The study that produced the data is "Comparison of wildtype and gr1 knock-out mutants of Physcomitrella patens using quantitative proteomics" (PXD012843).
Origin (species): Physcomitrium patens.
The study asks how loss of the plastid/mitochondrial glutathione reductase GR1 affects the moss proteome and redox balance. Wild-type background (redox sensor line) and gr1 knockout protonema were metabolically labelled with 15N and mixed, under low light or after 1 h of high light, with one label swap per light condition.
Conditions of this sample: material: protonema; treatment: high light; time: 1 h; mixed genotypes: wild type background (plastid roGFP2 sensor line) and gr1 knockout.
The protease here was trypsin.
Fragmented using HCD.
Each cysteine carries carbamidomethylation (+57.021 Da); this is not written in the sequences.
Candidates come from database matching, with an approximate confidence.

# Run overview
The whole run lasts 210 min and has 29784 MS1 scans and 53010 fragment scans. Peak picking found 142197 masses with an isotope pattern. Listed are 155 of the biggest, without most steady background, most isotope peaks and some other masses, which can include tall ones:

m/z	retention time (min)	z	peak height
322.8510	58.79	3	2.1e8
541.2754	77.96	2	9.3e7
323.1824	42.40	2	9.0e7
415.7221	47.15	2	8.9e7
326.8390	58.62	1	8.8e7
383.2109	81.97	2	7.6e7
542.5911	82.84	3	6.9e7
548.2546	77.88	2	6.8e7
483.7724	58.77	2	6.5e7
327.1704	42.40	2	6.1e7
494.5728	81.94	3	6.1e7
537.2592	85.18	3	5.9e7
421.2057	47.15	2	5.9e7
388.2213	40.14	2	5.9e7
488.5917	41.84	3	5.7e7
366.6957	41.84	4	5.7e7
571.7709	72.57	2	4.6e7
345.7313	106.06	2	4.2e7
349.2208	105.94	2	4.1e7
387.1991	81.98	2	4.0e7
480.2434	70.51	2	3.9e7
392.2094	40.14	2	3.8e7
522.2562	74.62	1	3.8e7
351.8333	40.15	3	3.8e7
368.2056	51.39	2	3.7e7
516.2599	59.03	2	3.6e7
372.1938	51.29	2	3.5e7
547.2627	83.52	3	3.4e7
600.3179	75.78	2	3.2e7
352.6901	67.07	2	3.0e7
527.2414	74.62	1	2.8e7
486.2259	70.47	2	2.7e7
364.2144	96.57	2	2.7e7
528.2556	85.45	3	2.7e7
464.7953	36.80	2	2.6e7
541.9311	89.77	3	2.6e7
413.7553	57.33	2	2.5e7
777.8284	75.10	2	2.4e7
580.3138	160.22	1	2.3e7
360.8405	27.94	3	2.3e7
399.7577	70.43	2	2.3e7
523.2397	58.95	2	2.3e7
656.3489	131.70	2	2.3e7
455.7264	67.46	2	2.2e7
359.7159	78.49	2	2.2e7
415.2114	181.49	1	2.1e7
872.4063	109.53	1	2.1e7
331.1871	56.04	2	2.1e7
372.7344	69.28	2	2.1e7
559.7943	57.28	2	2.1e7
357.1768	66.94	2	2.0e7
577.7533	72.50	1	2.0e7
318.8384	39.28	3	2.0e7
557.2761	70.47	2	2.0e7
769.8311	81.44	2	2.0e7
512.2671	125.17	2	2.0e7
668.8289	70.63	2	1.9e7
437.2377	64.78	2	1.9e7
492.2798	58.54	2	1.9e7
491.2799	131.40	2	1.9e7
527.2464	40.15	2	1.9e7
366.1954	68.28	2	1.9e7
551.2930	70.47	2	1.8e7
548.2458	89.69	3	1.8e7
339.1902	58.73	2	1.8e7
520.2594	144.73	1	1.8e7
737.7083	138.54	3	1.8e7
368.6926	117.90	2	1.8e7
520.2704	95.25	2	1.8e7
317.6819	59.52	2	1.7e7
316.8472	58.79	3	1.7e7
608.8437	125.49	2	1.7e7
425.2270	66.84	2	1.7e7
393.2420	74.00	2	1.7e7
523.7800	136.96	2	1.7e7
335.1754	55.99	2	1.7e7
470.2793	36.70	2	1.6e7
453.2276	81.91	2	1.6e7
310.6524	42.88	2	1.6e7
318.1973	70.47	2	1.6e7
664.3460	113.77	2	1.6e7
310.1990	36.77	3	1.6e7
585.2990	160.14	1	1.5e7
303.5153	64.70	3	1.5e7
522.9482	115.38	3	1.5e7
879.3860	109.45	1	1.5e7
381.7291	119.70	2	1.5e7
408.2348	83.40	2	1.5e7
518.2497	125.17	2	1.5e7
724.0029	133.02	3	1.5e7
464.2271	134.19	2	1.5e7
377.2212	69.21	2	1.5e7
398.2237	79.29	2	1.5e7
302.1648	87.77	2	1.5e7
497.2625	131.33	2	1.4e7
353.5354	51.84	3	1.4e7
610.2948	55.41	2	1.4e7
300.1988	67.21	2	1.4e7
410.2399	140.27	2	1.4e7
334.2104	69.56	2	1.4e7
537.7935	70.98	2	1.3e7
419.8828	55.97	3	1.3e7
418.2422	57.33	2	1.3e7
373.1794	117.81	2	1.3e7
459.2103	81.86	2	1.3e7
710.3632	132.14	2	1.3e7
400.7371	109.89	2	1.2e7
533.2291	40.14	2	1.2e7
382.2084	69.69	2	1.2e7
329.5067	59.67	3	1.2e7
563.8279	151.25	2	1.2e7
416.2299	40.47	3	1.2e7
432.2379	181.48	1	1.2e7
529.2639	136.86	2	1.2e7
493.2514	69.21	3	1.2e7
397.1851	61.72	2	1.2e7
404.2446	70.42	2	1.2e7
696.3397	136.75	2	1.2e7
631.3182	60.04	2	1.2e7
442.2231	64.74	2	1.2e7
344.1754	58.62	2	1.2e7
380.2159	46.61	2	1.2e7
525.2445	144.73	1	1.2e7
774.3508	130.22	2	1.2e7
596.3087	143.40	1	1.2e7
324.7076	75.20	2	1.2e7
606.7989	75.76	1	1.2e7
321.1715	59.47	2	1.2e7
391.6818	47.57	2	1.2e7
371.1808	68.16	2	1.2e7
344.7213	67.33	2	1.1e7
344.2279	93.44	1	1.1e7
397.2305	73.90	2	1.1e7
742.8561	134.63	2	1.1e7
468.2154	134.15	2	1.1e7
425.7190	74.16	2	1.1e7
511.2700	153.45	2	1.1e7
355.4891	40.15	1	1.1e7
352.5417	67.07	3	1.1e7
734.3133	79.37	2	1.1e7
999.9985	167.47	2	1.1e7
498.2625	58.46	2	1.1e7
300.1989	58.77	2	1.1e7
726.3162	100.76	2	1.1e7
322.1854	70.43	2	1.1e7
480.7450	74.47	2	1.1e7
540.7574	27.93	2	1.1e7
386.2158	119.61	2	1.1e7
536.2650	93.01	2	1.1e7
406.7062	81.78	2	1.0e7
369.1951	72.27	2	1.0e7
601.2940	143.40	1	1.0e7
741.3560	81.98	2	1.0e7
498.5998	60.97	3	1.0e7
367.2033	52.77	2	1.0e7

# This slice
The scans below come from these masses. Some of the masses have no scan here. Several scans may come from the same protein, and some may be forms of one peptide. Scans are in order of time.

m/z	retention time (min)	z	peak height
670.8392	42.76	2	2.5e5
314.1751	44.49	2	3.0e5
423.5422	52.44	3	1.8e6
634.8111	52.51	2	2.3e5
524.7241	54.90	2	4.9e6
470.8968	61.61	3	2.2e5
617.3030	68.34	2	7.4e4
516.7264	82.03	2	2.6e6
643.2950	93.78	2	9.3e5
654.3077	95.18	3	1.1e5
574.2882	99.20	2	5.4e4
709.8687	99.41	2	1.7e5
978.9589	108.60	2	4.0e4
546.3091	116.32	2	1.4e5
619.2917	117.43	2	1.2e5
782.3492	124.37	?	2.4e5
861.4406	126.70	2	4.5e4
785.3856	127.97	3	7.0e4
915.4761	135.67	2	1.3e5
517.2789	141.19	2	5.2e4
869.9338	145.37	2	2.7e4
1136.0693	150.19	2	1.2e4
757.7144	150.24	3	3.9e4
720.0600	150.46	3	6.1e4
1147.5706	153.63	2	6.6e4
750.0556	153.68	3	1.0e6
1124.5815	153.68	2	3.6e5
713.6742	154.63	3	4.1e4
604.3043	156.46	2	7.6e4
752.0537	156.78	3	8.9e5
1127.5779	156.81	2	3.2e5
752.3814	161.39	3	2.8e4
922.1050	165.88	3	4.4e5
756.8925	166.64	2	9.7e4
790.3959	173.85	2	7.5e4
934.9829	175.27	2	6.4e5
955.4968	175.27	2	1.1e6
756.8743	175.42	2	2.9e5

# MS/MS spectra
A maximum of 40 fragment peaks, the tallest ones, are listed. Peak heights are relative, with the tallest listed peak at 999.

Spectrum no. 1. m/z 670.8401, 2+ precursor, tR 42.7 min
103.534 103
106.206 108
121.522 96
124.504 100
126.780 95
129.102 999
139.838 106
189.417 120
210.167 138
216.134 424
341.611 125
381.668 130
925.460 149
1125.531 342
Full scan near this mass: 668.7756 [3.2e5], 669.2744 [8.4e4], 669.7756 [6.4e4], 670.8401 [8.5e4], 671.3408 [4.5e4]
Ions assigned: {"129.10": "y1-H2O", "216.13": "b2", "1125.53": "y9", "381.67": "b6-H2O 2+"}
Candidate peptides:
- KSFQCELVMAK (prob. 0.60)
From: Ribulose bisphosphate carboxylase/oxygenase activase, chloroplastic (LOC112286590, A9TBP0), if the peptide is right

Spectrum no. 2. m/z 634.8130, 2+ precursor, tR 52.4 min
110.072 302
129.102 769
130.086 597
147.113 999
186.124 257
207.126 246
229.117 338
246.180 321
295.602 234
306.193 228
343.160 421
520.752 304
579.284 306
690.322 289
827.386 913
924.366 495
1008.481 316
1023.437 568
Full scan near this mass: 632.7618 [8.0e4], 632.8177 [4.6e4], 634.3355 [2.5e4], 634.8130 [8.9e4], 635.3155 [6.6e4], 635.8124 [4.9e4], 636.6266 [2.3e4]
Ions assigned: {"147.11": "y1", "827.39": "y7", "129.10": "y1-H2O", "130.09": "y1-NH3", "1023.44": "b9", "924.37": "b8", "343.16": "b3", "229.12": "b2", "246.18": "y2", "579.28": "b5", "520.75": "y9 2+", "110.07": "imm. H", "690.32": "y6"}
Candidate peptides:
- LDNVHDDDVVK (prob. 0.99)
From: a variant or close relative of Ribulose bisphosphate carboxylase/oxygenase activase, chloroplastic (LOC112286590, A9TBP0)

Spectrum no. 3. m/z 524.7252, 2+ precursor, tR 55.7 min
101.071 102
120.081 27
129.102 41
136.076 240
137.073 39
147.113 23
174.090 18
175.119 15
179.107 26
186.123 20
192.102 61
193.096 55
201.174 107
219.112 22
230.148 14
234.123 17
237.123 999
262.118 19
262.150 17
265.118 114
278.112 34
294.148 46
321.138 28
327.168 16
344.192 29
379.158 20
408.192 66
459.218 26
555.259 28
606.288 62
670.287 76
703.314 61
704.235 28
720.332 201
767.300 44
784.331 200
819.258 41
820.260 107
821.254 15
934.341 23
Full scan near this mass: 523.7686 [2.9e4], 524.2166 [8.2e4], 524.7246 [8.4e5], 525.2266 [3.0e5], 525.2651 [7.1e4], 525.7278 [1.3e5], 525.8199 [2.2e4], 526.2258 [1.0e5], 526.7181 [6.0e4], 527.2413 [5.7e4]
Ions assigned: {"237.12": "a2", "136.08": "imm. Y", "720.33": "y6-CH4SO", "784.33": "y6", "265.12": "b2", "670.29": "y5", "408.19": "y3", "606.29": "y5-CH4SO", "294.15": "y2", "767.30": "y6-NH3", "129.10": "y1-H2O", "278.11": "int YN", "344.19": "y3-CH4SO", "120.08": "imm. F", "459.22": "y4-CH4SO", "147.11": "y1", "379.16": "b3", "262.12": "int NF", "234.12": "int NF-CO", "230.15": "y2-CH4SO"}
Candidate peptides:
- TYNFDNM(ox)K (prob. 0.99)
From: Ribulose bisphosphate carboxylase/oxygenase activase, chloroplastic (LOC112286590, A9TBP0)

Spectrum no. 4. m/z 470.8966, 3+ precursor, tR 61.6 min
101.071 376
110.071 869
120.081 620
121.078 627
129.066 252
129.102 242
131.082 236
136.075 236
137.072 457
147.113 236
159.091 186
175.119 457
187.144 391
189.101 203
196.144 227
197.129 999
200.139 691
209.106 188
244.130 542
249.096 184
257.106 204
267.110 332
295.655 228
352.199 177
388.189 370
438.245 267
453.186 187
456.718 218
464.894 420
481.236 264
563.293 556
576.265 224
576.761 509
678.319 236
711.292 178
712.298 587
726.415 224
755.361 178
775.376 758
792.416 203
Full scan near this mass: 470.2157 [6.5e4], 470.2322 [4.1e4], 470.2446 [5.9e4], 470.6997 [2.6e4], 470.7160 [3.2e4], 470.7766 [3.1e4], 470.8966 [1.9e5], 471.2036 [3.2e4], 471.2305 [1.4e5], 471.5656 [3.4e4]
Ions assigned: {"110.07": "imm. H", "775.38": "y6", "563.29": "y4", "576.76": "y9-NH3 2+", "175.12": "y1", "464.89": "prec-H2O 3+", "101.07": "a1", "388.19": "y6 2+", "481.24": "b4-H2O", "678.32": "y5", "576.27": "y9-H2O 2+", "456.72": "y7 2+", "159.09": "imm. W", "352.20": "b3-H2O"}
Candidate peptides:
- QLQEHPDTWTR (prob. 0.99)
From: Importin N-terminal domain-containing protein (LOC112287230, A9S636)

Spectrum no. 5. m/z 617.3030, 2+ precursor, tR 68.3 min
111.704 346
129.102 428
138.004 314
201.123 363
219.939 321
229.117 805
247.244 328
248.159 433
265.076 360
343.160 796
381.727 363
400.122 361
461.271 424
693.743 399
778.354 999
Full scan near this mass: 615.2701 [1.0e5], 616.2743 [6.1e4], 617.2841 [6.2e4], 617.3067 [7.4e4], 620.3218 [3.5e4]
Ions assigned: {"778.35": "y7", "229.12": "b2", "343.16": "b3", "248.16": "y2", "129.10": "y1-H2O", "461.27": "y4", "201.12": "a2"}
Candidate peptides:
- LDNISDDNVTK (prob. 0.99)
From: a variant or close relative of Ribulose bisphosphate carboxylase/oxygenase activase, chloroplastic (LOC112286590, A9TBP0)

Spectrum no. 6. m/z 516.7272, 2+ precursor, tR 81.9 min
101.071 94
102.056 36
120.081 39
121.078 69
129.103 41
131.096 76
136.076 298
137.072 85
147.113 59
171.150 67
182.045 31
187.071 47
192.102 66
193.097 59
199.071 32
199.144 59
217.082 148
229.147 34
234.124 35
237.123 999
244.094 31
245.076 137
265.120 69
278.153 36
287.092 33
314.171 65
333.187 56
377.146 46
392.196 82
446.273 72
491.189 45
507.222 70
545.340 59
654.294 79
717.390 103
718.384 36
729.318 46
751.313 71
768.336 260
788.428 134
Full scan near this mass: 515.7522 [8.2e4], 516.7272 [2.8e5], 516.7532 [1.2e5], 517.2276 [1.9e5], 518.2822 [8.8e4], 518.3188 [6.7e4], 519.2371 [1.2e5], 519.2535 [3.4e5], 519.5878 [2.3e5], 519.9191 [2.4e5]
Against scan 3, the neutral mass is about 16.00 Da lighter. Recurring here: scan 3's b2 and y1. Shifted by that mass: scan 3's y2 to 278.15, y3 to 392.20, y5 to 654.29, y6 to 768.34.
Ions assigned: {"237.12": "a2", "136.08": "imm. Y", "768.34": "y6", "392.20": "y3", "654.29": "y5", "751.31": "y6-NH3", "507.22": "y4", "265.12": "b2", "147.11": "y1", "377.15": "int NFD", "491.19": "int NFDN", "129.10": "y1-H2O", "120.08": "imm. F", "278.15": "y2"}
Candidate peptides:
- TYNFDNMK (prob. 0.99)
From: Ribulose bisphosphate carboxylase/oxygenase activase, chloroplastic (LOC112286590, A9TBP0)

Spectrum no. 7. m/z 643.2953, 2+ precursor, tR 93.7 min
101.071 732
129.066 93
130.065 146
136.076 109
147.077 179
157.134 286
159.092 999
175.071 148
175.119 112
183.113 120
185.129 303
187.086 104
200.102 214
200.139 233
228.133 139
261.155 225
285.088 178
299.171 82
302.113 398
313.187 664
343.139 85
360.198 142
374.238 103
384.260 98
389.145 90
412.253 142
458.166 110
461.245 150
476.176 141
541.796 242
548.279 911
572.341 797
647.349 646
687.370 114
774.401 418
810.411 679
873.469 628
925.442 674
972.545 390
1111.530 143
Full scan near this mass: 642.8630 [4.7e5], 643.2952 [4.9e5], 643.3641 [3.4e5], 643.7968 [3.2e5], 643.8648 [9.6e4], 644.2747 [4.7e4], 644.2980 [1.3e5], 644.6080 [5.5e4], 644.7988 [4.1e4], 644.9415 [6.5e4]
Ions assigned: {"159.09": "imm. W", "548.28": "y5", "101.07": "imm. Q", "810.41": "y7", "925.44": "y8", "647.35": "y6", "302.11": "int WD", "147.08": "a2", "461.25": "y4", "175.07": "b2", "1111.53": "y9", "360.20": "y3", "476.18": "b4", "175.12": "y1", "458.17": "b4-H2O", "136.08": "imm. Y", "389.15": "int SWD", "343.14": "b3-H2O"}
Candidate peptides:
- SSWDYVSTGQR (prob. 0.99)
From: Ribulose bisphosphate carboxylase/oxygenase activase, chloroplastic (LOC112286590, A9TBP0)

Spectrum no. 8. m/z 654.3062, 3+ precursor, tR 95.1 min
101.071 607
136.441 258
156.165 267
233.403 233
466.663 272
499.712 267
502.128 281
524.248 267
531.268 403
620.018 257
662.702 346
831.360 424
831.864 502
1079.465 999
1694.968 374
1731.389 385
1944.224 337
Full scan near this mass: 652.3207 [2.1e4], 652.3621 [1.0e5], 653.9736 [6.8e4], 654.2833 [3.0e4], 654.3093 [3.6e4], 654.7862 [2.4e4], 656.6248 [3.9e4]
Ions assigned: {"1079.47": "y9", "101.07": "imm. Q", "831.86": "y15 2+ iso1", "831.36": "y15 2+", "524.25": "y4"}
Candidate peptides:
- LGQSSALSHPIDDDAYDR isolated at M+1 (prob. 0.60)
From: Coatomer subunit beta (LOC112283599, A9TST3), if the peptide is right

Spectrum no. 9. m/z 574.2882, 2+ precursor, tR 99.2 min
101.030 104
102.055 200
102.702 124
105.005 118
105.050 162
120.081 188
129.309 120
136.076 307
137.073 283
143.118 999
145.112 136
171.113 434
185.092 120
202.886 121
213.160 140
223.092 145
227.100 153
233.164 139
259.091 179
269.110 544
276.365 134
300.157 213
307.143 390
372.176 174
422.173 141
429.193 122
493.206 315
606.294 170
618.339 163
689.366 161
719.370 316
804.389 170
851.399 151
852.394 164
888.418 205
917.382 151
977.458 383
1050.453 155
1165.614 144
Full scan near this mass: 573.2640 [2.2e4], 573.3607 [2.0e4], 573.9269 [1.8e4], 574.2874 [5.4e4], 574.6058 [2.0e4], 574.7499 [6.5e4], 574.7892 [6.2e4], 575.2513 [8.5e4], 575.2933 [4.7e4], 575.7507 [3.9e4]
Ions assigned: {"143.12": "a2", "171.11": "b2", "307.14": "y2", "977.46": "y8", "719.37": "y6", "493.21": "y4", "300.16": "b3", "102.06": "imm. E", "259.09": "int EE", "372.18": "int EEL", "606.29": "y5", "422.17": "y3", "429.19": "b4"}
Candidate peptides:
- AVEELLADCK (prob. 0.99)
From: Amine oxidase domain-containing protein (LOC112274656, A0A2K1L2B8)

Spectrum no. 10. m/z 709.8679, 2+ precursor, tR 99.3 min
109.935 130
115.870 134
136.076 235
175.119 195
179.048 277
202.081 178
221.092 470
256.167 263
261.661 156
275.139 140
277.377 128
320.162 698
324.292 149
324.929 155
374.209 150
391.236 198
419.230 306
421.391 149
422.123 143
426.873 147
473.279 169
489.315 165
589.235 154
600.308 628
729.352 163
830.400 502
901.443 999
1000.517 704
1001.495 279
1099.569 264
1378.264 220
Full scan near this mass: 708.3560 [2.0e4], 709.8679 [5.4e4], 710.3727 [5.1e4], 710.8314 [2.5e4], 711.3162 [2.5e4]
Ions assigned: {"901.44": "y9", "1000.52": "y10", "320.16": "b3", "600.31": "y6", "830.40": "y8", "221.09": "b2", "419.23": "b4", "1099.57": "y11", "256.17": "int GVV", "136.08": "imm. Y", "391.24": "a4", "175.12": "y1", "729.35": "y7"}
Candidate peptides:
- YGVVVATEGPEAAR (prob. 0.99)
From: Amine oxidase domain-containing protein (LOC112274656, A0A2K1L2B8)

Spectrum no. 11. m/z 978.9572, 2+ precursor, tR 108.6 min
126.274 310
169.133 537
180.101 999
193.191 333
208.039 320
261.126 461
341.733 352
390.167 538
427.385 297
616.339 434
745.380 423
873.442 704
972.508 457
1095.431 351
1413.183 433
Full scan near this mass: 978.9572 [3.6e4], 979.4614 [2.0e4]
Ions assigned: {"873.44": "y7", "390.17": "b3", "261.13": "b2", "972.51": "y8", "616.34": "y5", "745.38": "y6"}
Candidate peptides:
- LM(ox)EYGDM(ox)LVQEQQNVK (prob. 0.90)
From: a variant or close relative of Ribulose bisphosphate carboxylase/oxygenase activase, chloroplastic (LOC112286590, A9TBP0)

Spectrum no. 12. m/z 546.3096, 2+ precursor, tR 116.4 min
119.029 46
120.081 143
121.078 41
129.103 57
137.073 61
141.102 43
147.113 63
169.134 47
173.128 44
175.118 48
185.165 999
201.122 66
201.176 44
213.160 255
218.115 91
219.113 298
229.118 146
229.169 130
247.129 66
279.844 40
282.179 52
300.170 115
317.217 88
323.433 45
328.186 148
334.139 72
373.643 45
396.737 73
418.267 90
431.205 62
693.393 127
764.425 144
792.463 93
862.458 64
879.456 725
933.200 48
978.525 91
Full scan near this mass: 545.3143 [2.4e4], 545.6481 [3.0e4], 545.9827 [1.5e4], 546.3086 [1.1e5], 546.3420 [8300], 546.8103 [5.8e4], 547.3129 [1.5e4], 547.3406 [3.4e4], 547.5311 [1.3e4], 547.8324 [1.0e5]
Ions assigned: {"185.17": "a2", "879.46": "y8", "219.11": "int AF", "213.16": "b2", "328.19": "b3", "764.43": "y7", "120.08": "imm. F", "693.39": "y6", "978.53": "y9", "418.27": "y4", "317.22": "y3", "334.14": "int DAF", "147.11": "y1", "129.10": "y1-H2O"}
Candidate peptides:
- LVDAFQTGLK (prob. 0.99)
From: Kinesin motor domain-containing protein (LOC112278033, A0A2K1ICI5)

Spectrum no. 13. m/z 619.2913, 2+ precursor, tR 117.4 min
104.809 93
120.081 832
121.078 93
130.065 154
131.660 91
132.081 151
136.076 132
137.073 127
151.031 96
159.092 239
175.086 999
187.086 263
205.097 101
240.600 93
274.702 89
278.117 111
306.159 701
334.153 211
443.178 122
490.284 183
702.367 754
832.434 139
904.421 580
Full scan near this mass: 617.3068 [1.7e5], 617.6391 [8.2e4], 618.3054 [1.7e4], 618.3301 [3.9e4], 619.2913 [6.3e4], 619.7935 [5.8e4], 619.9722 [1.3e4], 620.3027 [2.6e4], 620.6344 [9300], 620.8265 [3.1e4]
Ions assigned: {"120.08": "imm. F", "702.37": "y6", "306.16": "a2", "904.42": "y8", "159.09": "imm. W", "334.15": "b2", "490.28": "y4", "443.18": "int PDTE"}
Candidate peptides:
- FWSDPDTEIK (prob. 0.90)
From: Uncharacterized protein (LOC112290514, A0A2K1JMS4)

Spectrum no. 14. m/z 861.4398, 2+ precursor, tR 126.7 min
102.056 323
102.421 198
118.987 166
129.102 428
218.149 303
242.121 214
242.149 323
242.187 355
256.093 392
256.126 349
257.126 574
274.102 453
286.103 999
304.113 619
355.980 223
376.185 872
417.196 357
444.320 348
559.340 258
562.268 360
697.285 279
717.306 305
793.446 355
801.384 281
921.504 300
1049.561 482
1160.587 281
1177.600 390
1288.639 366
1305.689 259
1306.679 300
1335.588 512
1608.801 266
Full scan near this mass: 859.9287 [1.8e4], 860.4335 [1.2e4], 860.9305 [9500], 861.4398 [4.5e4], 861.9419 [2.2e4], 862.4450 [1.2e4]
Ions assigned: {"286.10": "b3-H2O", "304.11": "b3", "257.13": "int QQ", "1049.56": "y9", "129.10": "y1-H2O", "1177.60": "y10", "1288.64": "y11-NH3", "417.20": "b4", "793.45": "y7", "444.32": "y4", "102.06": "imm. E", "242.15": "int IQ", "218.15": "y2", "921.50": "y8", "801.38": "b7", "1160.59": "y10-NH3", "1305.69": "y11", "559.34": "y5"}
Candidate peptides:
- SSEIQQQQYADLLAK (prob. 0.99)
From: Kinesin motor domain-containing protein (LOC112278033, A0A2K1ICI5)

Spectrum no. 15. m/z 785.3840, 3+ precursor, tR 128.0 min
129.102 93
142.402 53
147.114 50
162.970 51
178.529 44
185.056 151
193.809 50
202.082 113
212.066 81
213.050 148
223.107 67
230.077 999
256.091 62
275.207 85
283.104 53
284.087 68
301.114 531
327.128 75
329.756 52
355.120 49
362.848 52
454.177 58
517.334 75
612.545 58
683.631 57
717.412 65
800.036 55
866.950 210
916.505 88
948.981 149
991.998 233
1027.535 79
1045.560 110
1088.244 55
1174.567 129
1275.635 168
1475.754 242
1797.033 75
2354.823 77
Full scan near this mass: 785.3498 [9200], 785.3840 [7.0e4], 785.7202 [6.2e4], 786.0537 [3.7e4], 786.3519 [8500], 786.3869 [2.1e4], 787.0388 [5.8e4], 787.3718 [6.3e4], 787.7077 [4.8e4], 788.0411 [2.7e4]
Ions assigned: {"230.08": "b2", "301.11": "b3", "1475.75": "y13", "992.00": "y18 2+", "866.95": "y16 2+", "1275.64": "y11", "213.05": "b2-NH3", "202.08": "a2", "1045.56": "y9", "129.10": "y1-H2O", "916.51": "y8", "275.21": "y2", "212.07": "b2-H2O", "517.33": "y4", "284.09": "b3-NH3", "717.41": "y6", "283.10": "b3-H2O", "147.11": "y1", "355.12": "b4-NH3"}
Candidate peptides:
- DNAASYSGISLTEEAQAEEIKK (prob. 0.99)
From: Uncharacterized protein (LOC112290514, A0A2K1JMS4)

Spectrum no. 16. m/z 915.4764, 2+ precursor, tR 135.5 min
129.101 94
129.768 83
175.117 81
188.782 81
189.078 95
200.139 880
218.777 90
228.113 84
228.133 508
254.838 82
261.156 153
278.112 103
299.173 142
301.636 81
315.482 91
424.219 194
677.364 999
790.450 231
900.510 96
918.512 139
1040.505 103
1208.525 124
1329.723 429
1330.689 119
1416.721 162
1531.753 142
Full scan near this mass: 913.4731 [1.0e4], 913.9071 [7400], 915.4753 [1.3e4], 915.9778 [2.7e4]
Ions assigned: {"677.36": "y6", "200.14": "a2", "228.13": "b2", "1329.72": "y12", "790.45": "y7", "424.22": "y3", "261.16": "y2", "1531.75": "y14", "299.17": "b3", "918.51": "y8", "1040.51": "b10", "278.11": "int YN", "129.10": "y1-H2O"}
Candidate peptides:
- NIADSPTNVQLPGVYNK (prob. 0.99)
From: Ribulose bisphosphate carboxylase/oxygenase activase, chloroplastic (LOC112286590, A9TBP0)

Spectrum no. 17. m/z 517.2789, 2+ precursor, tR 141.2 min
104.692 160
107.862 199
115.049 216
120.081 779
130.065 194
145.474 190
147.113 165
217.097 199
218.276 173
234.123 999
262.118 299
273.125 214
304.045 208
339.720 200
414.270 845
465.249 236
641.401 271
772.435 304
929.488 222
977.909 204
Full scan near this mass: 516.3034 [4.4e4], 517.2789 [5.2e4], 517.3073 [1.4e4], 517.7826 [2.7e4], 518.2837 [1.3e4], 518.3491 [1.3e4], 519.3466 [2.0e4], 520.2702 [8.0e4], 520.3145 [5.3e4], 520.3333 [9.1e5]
Ions assigned: {"234.12": "a2", "414.27": "y4", "120.08": "imm. F", "772.44": "y7", "262.12": "b2", "641.40": "y6", "147.11": "y1"}
Candidate peptides:
- NFMNLPGIK (prob. 0.99)
From: Ribulose bisphosphate carboxylase/oxygenase activase, chloroplastic (LOC112286590, A9TBP0)

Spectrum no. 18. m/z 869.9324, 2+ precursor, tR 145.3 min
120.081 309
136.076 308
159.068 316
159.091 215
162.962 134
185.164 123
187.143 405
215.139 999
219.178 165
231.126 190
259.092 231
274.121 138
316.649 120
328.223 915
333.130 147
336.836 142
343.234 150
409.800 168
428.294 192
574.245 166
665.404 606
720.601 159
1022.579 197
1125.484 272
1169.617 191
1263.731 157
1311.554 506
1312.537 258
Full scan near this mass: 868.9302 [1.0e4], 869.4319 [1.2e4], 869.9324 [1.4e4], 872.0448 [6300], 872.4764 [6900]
Ions assigned: {"665.40": "y6", "120.08": "imm. F", "136.08": "imm. Y", "259.09": "b2", "1022.58": "y10", "1169.62": "y11", "343.23": "y3"}
Candidate peptides:
- EEFYFSVGNPPQPVK isolated at M+1 (prob. 0.80)
From: Uncharacterized protein (LOC112275251, A0A2K1IM57), if the peptide is right

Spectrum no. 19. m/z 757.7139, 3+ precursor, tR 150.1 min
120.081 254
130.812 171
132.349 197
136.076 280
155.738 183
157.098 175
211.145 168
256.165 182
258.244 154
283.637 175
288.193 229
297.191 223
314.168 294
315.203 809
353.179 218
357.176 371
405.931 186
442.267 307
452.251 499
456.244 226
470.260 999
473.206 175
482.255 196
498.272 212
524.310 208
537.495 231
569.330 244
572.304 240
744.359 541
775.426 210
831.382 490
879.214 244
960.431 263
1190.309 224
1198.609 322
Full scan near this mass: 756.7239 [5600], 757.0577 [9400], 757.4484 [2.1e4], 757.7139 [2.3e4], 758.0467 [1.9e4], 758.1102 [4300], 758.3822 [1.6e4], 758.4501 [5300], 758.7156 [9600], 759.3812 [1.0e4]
Ions assigned: {"315.20": "y3", "744.36": "y8", "831.38": "y9", "1198.61": "b12", "960.43": "y10", "572.30": "y6", "297.19": "y3-H2O"}
Candidate peptides:
- LGINPIVM(ox)SAGELESGN(deam)AGEPAK (prob. 0.90)
From: Ribulose bisphosphate carboxylase/oxygenase activase, chloroplastic (LOC112286590, A9TBP0)

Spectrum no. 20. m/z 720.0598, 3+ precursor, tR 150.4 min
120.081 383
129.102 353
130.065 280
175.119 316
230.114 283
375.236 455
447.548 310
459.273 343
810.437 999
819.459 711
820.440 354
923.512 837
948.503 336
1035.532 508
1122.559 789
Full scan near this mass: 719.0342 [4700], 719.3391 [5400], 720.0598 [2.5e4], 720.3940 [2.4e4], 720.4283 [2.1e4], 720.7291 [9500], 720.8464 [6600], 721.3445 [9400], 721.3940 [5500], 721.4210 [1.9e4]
Ions assigned: {"810.44": "b8", "923.51": "b9", "1122.56": "y10", "819.46": "y7", "1035.53": "y9", "375.24": "y3", "948.50": "y8", "175.12": "y1"}
Candidate peptides:
- AAVKPVDEILSSEETTILSR (prob. 0.90)
From: Amine oxidase domain-containing protein (LOC112274656, A0A2K1L2B8)

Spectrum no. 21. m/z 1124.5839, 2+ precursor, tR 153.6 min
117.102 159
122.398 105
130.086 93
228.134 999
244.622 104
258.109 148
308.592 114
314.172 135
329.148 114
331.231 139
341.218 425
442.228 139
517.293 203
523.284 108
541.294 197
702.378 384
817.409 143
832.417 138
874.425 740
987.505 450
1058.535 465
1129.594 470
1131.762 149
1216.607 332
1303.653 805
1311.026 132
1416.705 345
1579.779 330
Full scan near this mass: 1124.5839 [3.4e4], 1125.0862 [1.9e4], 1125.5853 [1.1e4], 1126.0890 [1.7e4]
Ions assigned: {"228.13": "b2", "1303.65": "y14", "874.43": "y9", "1129.59": "y12", "1058.54": "y11", "987.51": "y10", "341.22": "b3", "702.38": "y7", "1416.71": "y15", "1216.61": "y13", "1579.78": "y16", "517.29": "y5", "541.29": "b5", "258.11": "int EQ", "817.41": "y8", "331.23": "y3", "442.23": "int QLAE", "832.42": "b7", "314.17": "int LAE", "523.28": "b5-H2O", "130.09": "y1-NH3"}
Candidate peptides:
- VQLAEQYLSSAALGDANADAIK (prob. 0.99)
From: Ribulose bisphosphate carboxylase/oxygenase activase, chloroplastic (LOC112286590, A9TBP0)

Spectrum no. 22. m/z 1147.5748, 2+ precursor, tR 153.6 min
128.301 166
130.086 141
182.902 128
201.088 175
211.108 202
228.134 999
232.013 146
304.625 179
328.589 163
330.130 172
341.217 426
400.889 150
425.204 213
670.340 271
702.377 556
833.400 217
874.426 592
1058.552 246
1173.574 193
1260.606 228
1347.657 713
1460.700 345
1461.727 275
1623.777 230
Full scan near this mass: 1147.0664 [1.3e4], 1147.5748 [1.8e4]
Ions assigned: {"228.13": "b2", "874.43": "y9", "702.38": "y7", "341.22": "b3", "670.34": "b6", "1058.55": "y11", "1623.78": "y16", "1260.61": "y13", "833.40": "b7", "211.11": "b2-NH3", "1173.57": "y12", "201.09": "int AE", "330.13": "int AEE", "130.09": "y1-NH3"}
Candidate peptides:
- VQLAEEYLSSDALGDANADAIK isolated at M+1 (prob. 0.90)
From: a variant or close relative of Ribulose bisphosphate carboxylase/oxygenase activase, chloroplastic (LOC112286590, A9TBP0)

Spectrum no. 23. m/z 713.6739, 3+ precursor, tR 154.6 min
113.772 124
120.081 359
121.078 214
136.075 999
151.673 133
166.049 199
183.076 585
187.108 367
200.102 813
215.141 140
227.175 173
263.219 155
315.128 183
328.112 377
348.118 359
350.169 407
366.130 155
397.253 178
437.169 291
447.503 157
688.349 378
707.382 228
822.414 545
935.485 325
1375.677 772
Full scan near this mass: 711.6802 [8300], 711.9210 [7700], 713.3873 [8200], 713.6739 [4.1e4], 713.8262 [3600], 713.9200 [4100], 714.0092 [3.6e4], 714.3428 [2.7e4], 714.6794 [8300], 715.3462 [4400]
Ions assigned: {"136.08": "imm. Y", "200.10": "b2", "1375.68": "y11", "183.08": "b2-NH3", "822.41": "y6", "688.35": "y11 2+", "328.11": "int PDD", "348.12": "int DSY-H2O", "120.08": "imm. F", "935.49": "y7", "707.38": "y5", "315.13": "b3", "397.25": "y3", "227.18": "int LI", "366.13": "int DSY"}
Candidate peptides:
- AQDSYAQPDDLIDFYHLK (prob. 0.90)
From: Coatomer subunit beta (LOC112283599, A9TST3)

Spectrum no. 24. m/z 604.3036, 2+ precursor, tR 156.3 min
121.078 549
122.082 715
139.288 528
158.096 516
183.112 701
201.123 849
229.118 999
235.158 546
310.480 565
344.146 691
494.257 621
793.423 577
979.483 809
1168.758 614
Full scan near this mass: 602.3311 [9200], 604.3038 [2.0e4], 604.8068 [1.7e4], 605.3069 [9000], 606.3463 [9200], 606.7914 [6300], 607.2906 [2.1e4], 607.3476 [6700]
Ions assigned: {"229.12": "b2", "201.12": "a2", "979.48": "y8", "344.15": "b3", "494.26": "y4", "793.42": "y6"}
Candidate peptides:
- LDDAWLEFAK (prob. 0.90)
From: Uncharacterized protein (LOC112290514, A0A2K1JMS4)

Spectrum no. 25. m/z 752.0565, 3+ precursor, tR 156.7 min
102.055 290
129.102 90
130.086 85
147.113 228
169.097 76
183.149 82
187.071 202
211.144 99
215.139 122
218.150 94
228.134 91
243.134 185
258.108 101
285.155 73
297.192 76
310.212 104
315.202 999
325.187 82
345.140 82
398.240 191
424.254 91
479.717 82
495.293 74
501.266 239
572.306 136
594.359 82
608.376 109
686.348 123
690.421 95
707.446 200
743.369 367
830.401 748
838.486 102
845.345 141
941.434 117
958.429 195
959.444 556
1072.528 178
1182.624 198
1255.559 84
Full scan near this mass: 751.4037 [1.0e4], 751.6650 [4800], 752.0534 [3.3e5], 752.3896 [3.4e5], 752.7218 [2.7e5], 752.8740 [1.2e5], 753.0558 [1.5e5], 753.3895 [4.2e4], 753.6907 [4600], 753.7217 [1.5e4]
Ions assigned: {"315.20": "y3", "830.40": "y9", "959.44": "y10", "743.37": "y8", "102.06": "imm. E", "501.27": "y5", "147.11": "y1", "187.07": "int GE", "707.45": "b7", "1182.62": "b12", "398.24": "b4", "243.13": "int EL", "1072.53": "y11", "572.31": "y6", "686.35": "y7", "215.14": "int EL-CO", "941.43": "y10-H2O", "608.38": "b6", "310.21": "int PIV", "838.49": "b8", "258.11": "int AGE", "211.14": "int PI", "690.42": "b7-NH3", "218.15": "y2", "228.13": "int IN", "424.25": "int NPIV", "129.10": "y1-H2O", "130.09": "y1-NH3", "345.14": "int SAGE", "183.15": "int PI-CO", "325.19": "int INP", "297.19": "y3-H2O", "169.10": "int PA", "495.29": "b5", "285.16": "int GIN"}
Candidate peptides:
- LGINPIVMSAGELESGNAGEPAK (prob. 0.90)
From: Ribulose bisphosphate carboxylase/oxygenase activase, chloroplastic (LOC112286590, A9TBP0)

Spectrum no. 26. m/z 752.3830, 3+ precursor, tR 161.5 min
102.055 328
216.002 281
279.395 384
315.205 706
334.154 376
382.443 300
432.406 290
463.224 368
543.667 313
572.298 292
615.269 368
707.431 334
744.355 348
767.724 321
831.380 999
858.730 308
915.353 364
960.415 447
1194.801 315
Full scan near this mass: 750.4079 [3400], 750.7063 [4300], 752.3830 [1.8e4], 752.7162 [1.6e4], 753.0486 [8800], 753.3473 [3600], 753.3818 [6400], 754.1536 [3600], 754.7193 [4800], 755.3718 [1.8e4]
Against scan 25, the neutral mass is about 0.98 Da heavier. Recurring here: scan 25's b7, y3 and y6. Moved by the same mass: scan 25's y8 to 744.36, y9 to 831.38, y10 to 960.42.
Ions assigned: {"831.38": "y9", "315.21": "y3", "960.42": "y10", "744.36": "y8", "707.43": "b7", "102.06": "imm. E", "572.30": "y6"}
Candidate peptides:
- LGINPIVMSAGELESGN(deam)AGEPAK (prob. 0.60)
From: Ribulose bisphosphate carboxylase/oxygenase activase, chloroplastic (LOC112286590, A9TBP0), if the peptide is right

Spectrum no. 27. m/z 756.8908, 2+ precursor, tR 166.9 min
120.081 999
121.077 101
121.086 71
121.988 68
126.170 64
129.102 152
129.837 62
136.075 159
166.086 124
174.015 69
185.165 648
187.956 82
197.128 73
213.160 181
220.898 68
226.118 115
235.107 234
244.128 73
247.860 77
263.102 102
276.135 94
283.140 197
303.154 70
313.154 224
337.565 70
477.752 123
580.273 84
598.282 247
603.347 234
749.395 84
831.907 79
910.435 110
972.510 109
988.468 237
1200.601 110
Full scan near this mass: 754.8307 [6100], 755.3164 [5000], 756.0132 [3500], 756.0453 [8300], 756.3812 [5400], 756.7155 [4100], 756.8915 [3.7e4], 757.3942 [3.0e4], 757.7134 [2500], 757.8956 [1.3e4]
Ions assigned: {"120.08": "imm. F", "185.17": "a2", "598.28": "int PGQSID", "235.11": "int DF-CO", "603.35": "b5", "313.15": "y2", "283.14": "int PGQ", "213.16": "b2", "166.09": "y1", "477.75": "b9-H2O 2+", "910.44": "y8", "972.51": "b9", "263.10": "int DF", "244.13": "int DK", "121.09": "imm. F iso1"}
Candidate peptides:
- LVDKFPGQSIDFF (prob. 0.85)
From: a variant or close relative of Ribulose bisphosphate carboxylase/oxygenase activase, chloroplastic (LOC112286590, A9TBP0)

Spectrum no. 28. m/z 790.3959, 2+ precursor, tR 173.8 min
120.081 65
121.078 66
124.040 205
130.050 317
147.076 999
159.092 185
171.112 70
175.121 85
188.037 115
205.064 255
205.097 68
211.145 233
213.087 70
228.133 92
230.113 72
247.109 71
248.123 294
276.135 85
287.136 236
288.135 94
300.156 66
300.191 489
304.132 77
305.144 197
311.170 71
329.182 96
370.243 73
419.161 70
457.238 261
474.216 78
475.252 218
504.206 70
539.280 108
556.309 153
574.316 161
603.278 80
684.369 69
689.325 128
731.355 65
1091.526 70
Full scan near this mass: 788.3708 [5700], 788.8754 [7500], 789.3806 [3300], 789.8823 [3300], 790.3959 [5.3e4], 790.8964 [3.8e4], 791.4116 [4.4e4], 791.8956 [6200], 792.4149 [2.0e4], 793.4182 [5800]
Ions assigned: {"147.08": "y1", "130.05": "y1-NH3", "248.12": "y2", "457.24": "y5-H2O", "205.06": "b2", "287.14": "y3-H2O", "475.25": "y5", "305.14": "y3", "574.32": "y6", "556.31": "y6-H2O", "539.28": "b6-CH4SO", "329.18": "int GLGT", "228.13": "int GAV", "276.14": "a3", "603.28": "b6", "304.13": "b3", "230.11": "y2-H2O", "247.11": "int M(ox)V", "419.16": "b4", "171.11": "int AV", "684.37": "y8-H2O", "300.16": "int DAL", "120.08": "imm. F"}
Candidate peptides:
- GM(ox)VDALFQGAVGLGTQ (prob. 0.99)
From: Ribulose bisphosphate carboxylase/oxygenase activase, chloroplastic (LOC112286590, A9TBP0)

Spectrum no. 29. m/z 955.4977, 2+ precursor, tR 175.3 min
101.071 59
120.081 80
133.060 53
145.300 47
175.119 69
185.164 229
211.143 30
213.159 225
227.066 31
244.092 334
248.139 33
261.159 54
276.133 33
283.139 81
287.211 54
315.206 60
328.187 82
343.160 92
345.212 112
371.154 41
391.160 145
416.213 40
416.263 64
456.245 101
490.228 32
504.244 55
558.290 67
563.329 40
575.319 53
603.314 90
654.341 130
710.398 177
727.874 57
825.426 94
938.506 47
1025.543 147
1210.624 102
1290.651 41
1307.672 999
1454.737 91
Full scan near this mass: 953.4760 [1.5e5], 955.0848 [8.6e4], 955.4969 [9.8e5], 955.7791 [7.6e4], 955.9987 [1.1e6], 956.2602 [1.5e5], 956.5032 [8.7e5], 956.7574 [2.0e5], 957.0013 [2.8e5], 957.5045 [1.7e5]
Ions assigned: {"1307.67": "y12", "244.09": "int DQ", "185.16": "a2", "213.16": "b2", "710.40": "y6", "1025.54": "y9", "391.16": "int DQF", "654.34": "y12 2+", "1210.62": "y11", "456.25": "b4", "825.43": "y7", "343.16": "int VDQ", "1454.74": "y13", "603.31": "b5", "328.19": "b3", "283.14": "int PGQ", "120.08": "imm. F", "175.12": "y1", "416.26": "y4", "101.07": "imm. Q", "727.87": "y13 2+", "575.32": "a5", "938.51": "y8", "1290.65": "y12-NH3", "563.33": "y5", "248.14": "int QF-CO", "276.13": "int QF", "490.23": "int VDQF"}
Candidate peptides:
- LVDQFPGQSIDFFGALR (prob. 0.99)
From: Ribulose bisphosphate carboxylase/oxygenase activase, chloroplastic (LOC112286590, A9TBP0)

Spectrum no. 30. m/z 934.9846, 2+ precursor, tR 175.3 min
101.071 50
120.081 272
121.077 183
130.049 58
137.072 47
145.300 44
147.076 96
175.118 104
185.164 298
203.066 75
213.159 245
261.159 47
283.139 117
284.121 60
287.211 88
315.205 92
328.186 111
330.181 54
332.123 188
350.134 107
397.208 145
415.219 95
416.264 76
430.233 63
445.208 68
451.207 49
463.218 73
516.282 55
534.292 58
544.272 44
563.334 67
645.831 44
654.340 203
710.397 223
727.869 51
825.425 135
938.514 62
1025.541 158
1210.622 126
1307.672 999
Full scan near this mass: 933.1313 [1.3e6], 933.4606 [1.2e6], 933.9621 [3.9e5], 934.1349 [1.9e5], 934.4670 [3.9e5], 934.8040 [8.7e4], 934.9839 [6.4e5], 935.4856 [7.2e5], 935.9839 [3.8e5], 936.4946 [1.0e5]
Ions assigned: {"1307.67": "y12", "185.16": "a2", "120.08": "imm. F", "213.16": "b2", "710.40": "y6", "654.34": "y12 2+", "332.12": "int DSF-H2O", "1025.54": "y9", "397.21": "b4-H2O", "825.43": "y7", "1210.62": "y11", "283.14": "int PGQ", "328.19": "b3", "350.13": "int DSF", "175.12": "y1", "415.22": "b4", "416.26": "y4", "203.07": "int DS", "463.22": "int SIDF", "563.33": "y5", "938.51": "y8", "727.87": "y13 2+", "101.07": "imm. Q", "544.27": "b5-H2O", "645.83": "y12-NH3 2+"}
Candidate peptides:
- LVDSFPGQSIDFFGALR (prob. 0.99)
From: a variant or close relative of Ribulose bisphosphate carboxylase/oxygenase activase, chloroplastic (LOC112286590, A9TBP0)

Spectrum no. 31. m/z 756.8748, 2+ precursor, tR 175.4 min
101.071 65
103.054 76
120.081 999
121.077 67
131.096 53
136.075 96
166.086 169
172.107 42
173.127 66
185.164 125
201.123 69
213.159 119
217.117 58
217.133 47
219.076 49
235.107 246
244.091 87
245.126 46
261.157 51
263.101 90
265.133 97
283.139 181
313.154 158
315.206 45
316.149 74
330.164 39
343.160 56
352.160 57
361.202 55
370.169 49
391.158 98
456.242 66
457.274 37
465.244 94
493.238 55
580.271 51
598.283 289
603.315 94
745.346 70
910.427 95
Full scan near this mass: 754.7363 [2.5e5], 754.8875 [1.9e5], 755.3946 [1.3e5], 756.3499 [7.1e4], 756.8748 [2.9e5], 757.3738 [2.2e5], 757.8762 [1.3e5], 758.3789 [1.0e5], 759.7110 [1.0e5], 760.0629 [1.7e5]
Compared with scan 29, this peptide measures about 397.25 Da lighter. The peaks in common include scan 29's b2, b4 and b5. Shifted by that mass: scan 29's y5 to 166.09 (y1 here), y6 to 313.15 (y2 here), y12 to 910.43 (y8 here).
Ions assigned: {"120.08": "imm. F", "598.28": "int PGQSID", "235.11": "int DF-CO", "283.14": "int PGQ", "166.09": "y1", "313.15": "y2", "185.16": "a2", "213.16": "b2", "391.16": "int DQF", "910.43": "y8", "603.32": "b5", "263.10": "int DF", "244.09": "int DQ", "316.15": "int SID", "201.12": "int SI", "456.24": "b4", "173.13": "int SI-CO", "101.07": "imm. Q", "343.16": "int VDQ", "370.17": "int PGQS", "217.13": "int FP-CO", "245.13": "int FP"}
Candidate peptides:
- LVDQFPGQSIDFF (prob. 0.85)
From: Ribulose bisphosphate carboxylase/oxygenase activase, chloroplastic (LOC112286590, A9TBP0)

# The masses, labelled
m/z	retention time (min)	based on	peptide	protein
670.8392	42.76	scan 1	KSFQCELVMAK (uncertain)	Ribulose bisphosphate carboxylase/oxygenase activase, chloroplastic (A9TBP0), if the peptide is right
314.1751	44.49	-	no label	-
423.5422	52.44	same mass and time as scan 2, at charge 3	LDNVHDDDVVK	a variant or close relative of Ribulose bisphosphate carboxylase/oxygenase activase, chloroplastic (A9TBP0)
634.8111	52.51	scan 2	LDNVHDDDVVK	a variant or close relative of Ribulose bisphosphate carboxylase/oxygenase activase, chloroplastic (A9TBP0)
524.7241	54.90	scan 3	TYNFDNM(ox)K	Ribulose bisphosphate carboxylase/oxygenase activase, chloroplastic (A9TBP0)
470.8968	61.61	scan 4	QLQEHPDTWTR	Importin N-terminal domain-containing protein (A9S636)
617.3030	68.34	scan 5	LDNISDDNVTK	a variant or close relative of Ribulose bisphosphate carboxylase/oxygenase activase, chloroplastic (A9TBP0)
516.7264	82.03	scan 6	TYNFDNMK	Ribulose bisphosphate carboxylase/oxygenase activase, chloroplastic (A9TBP0)
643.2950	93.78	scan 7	SSWDYVSTGQR	Ribulose bisphosphate carboxylase/oxygenase activase, chloroplastic (A9TBP0)
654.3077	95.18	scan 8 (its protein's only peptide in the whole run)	LGQSSALSHPIDDDAYDR isolated at M+1 (uncertain)	Coatomer subunit beta (A9TST3), if the peptide is right (rests on one peptide)
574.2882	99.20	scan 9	AVEELLADCK	Amine oxidase domain-containing protein (A0A2K1L2B8)
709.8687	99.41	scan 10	YGVVVATEGPEAAR	Amine oxidase domain-containing protein (A0A2K1L2B8)
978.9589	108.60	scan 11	LM(ox)EYGDM(ox)LVQEQQNVK	a variant or close relative of Ribulose bisphosphate carboxylase/oxygenase activase, chloroplastic (A9TBP0)
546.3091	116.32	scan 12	LVDAFQTGLK	Kinesin motor domain-containing protein (A0A2K1ICI5)
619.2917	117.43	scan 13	FWSDPDTEIK	Uncharacterized protein (A0A2K1JMS4)
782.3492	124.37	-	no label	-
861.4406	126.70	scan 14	SSEIQQQQYADLLAK	Kinesin motor domain-containing protein (A0A2K1ICI5)
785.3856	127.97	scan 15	DNAASYSGISLTEEAQAEEIKK	Uncharacterized protein (A0A2K1JMS4)
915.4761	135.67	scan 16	NIADSPTNVQLPGVYNK	Ribulose bisphosphate carboxylase/oxygenase activase, chloroplastic (A9TBP0)
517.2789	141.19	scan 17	NFMNLPGIK	Ribulose bisphosphate carboxylase/oxygenase activase, chloroplastic (A9TBP0)
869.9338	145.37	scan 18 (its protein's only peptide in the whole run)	EEFYFSVGNPPQPVK isolated at M+1 (uncertain)	Uncharacterized protein (A0A2K1IM57), if the peptide is right (rests on one peptide)
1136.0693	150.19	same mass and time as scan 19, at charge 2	LGINPIVM(ox)SAGELESGN(deam)AGEPAK	Ribulose bisphosphate carboxylase/oxygenase activase, chloroplastic (A9TBP0)
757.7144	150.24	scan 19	LGINPIVM(ox)SAGELESGN(deam)AGEPAK	Ribulose bisphosphate carboxylase/oxygenase activase, chloroplastic (A9TBP0)
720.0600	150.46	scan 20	AAVKPVDEILSSEETTILSR	Amine oxidase domain-containing protein (A0A2K1L2B8)
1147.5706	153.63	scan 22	VQLAEEYLSSDALGDANADAIK isolated at M+1	a variant or close relative of Ribulose bisphosphate carboxylase/oxygenase activase, chloroplastic (A9TBP0)
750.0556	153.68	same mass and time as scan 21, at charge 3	VQLAEQYLSSAALGDANADAIK	Ribulose bisphosphate carboxylase/oxygenase activase, chloroplastic (A9TBP0)
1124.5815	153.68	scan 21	VQLAEQYLSSAALGDANADAIK	Ribulose bisphosphate carboxylase/oxygenase activase, chloroplastic (A9TBP0)
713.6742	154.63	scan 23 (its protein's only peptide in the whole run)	AQDSYAQPDDLIDFYHLK	Coatomer subunit beta (A9TST3) (rests on one peptide)
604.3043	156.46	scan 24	LDDAWLEFAK	Uncharacterized protein (A0A2K1JMS4)
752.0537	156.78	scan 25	LGINPIVMSAGELESGNAGEPAK	Ribulose bisphosphate carboxylase/oxygenase activase, chloroplastic (A9TBP0)
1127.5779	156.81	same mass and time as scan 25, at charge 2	LGINPIVMSAGELESGNAGEPAK	Ribulose bisphosphate carboxylase/oxygenase activase, chloroplastic (A9TBP0)
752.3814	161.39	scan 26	LGINPIVMSAGELESGN(deam)AGEPAK (uncertain)	Ribulose bisphosphate carboxylase/oxygenase activase, chloroplastic (A9TBP0), if the peptide is right
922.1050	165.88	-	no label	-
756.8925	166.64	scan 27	LVDKFPGQSIDFF	a variant or close relative of Ribulose bisphosphate carboxylase/oxygenase activase, chloroplastic (A9TBP0)
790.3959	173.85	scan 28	GM(ox)VDALFQGAVGLGTQ	Ribulose bisphosphate carboxylase/oxygenase activase, chloroplastic (A9TBP0)
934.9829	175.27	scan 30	LVDSFPGQSIDFFGALR	a variant or close relative of Ribulose bisphosphate carboxylase/oxygenase activase, chloroplastic (A9TBP0)
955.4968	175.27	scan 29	LVDQFPGQSIDFFGALR	Ribulose bisphosphate carboxylase/oxygenase activase, chloroplastic (A9TBP0)
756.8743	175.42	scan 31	LVDQFPGQSIDFF	Ribulose bisphosphate carboxylase/oxygenase activase, chloroplastic (A9TBP0)

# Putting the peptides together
- Scans 2, 3, 5, 6, 7, 11, 16, 17, 19, 21, 22, 25, 27, 28, 29, 30 and 31: 15 peptides of Ribulose bisphosphate carboxylase/oxygenase activase, chloroplastic (LOC112286590, A9TBP0) or of its close relatives. Scans 1 and 26 may belong here too.
- Scans 9, 10 and 20: 3 peptides of Amine oxidase domain-containing protein (LOC112274656, A0A2K1L2B8). These scans cover residues 244-263, 365-378 and 534-543 of its 548 residues.
- Scans 12 and 14: 2 peptides of Kinesin motor domain-containing protein (LOC112278033, A0A2K1ICI5). These scans cover residues 459-473 and 557-566 of its 1035 residues.
- Scans 13, 15 and 24: 3 peptides of Uncharacterized protein (LOC112290514, A0A2K1JMS4). These scans cover residues 80-89, 110-131 and 290-299 of its 750 residues.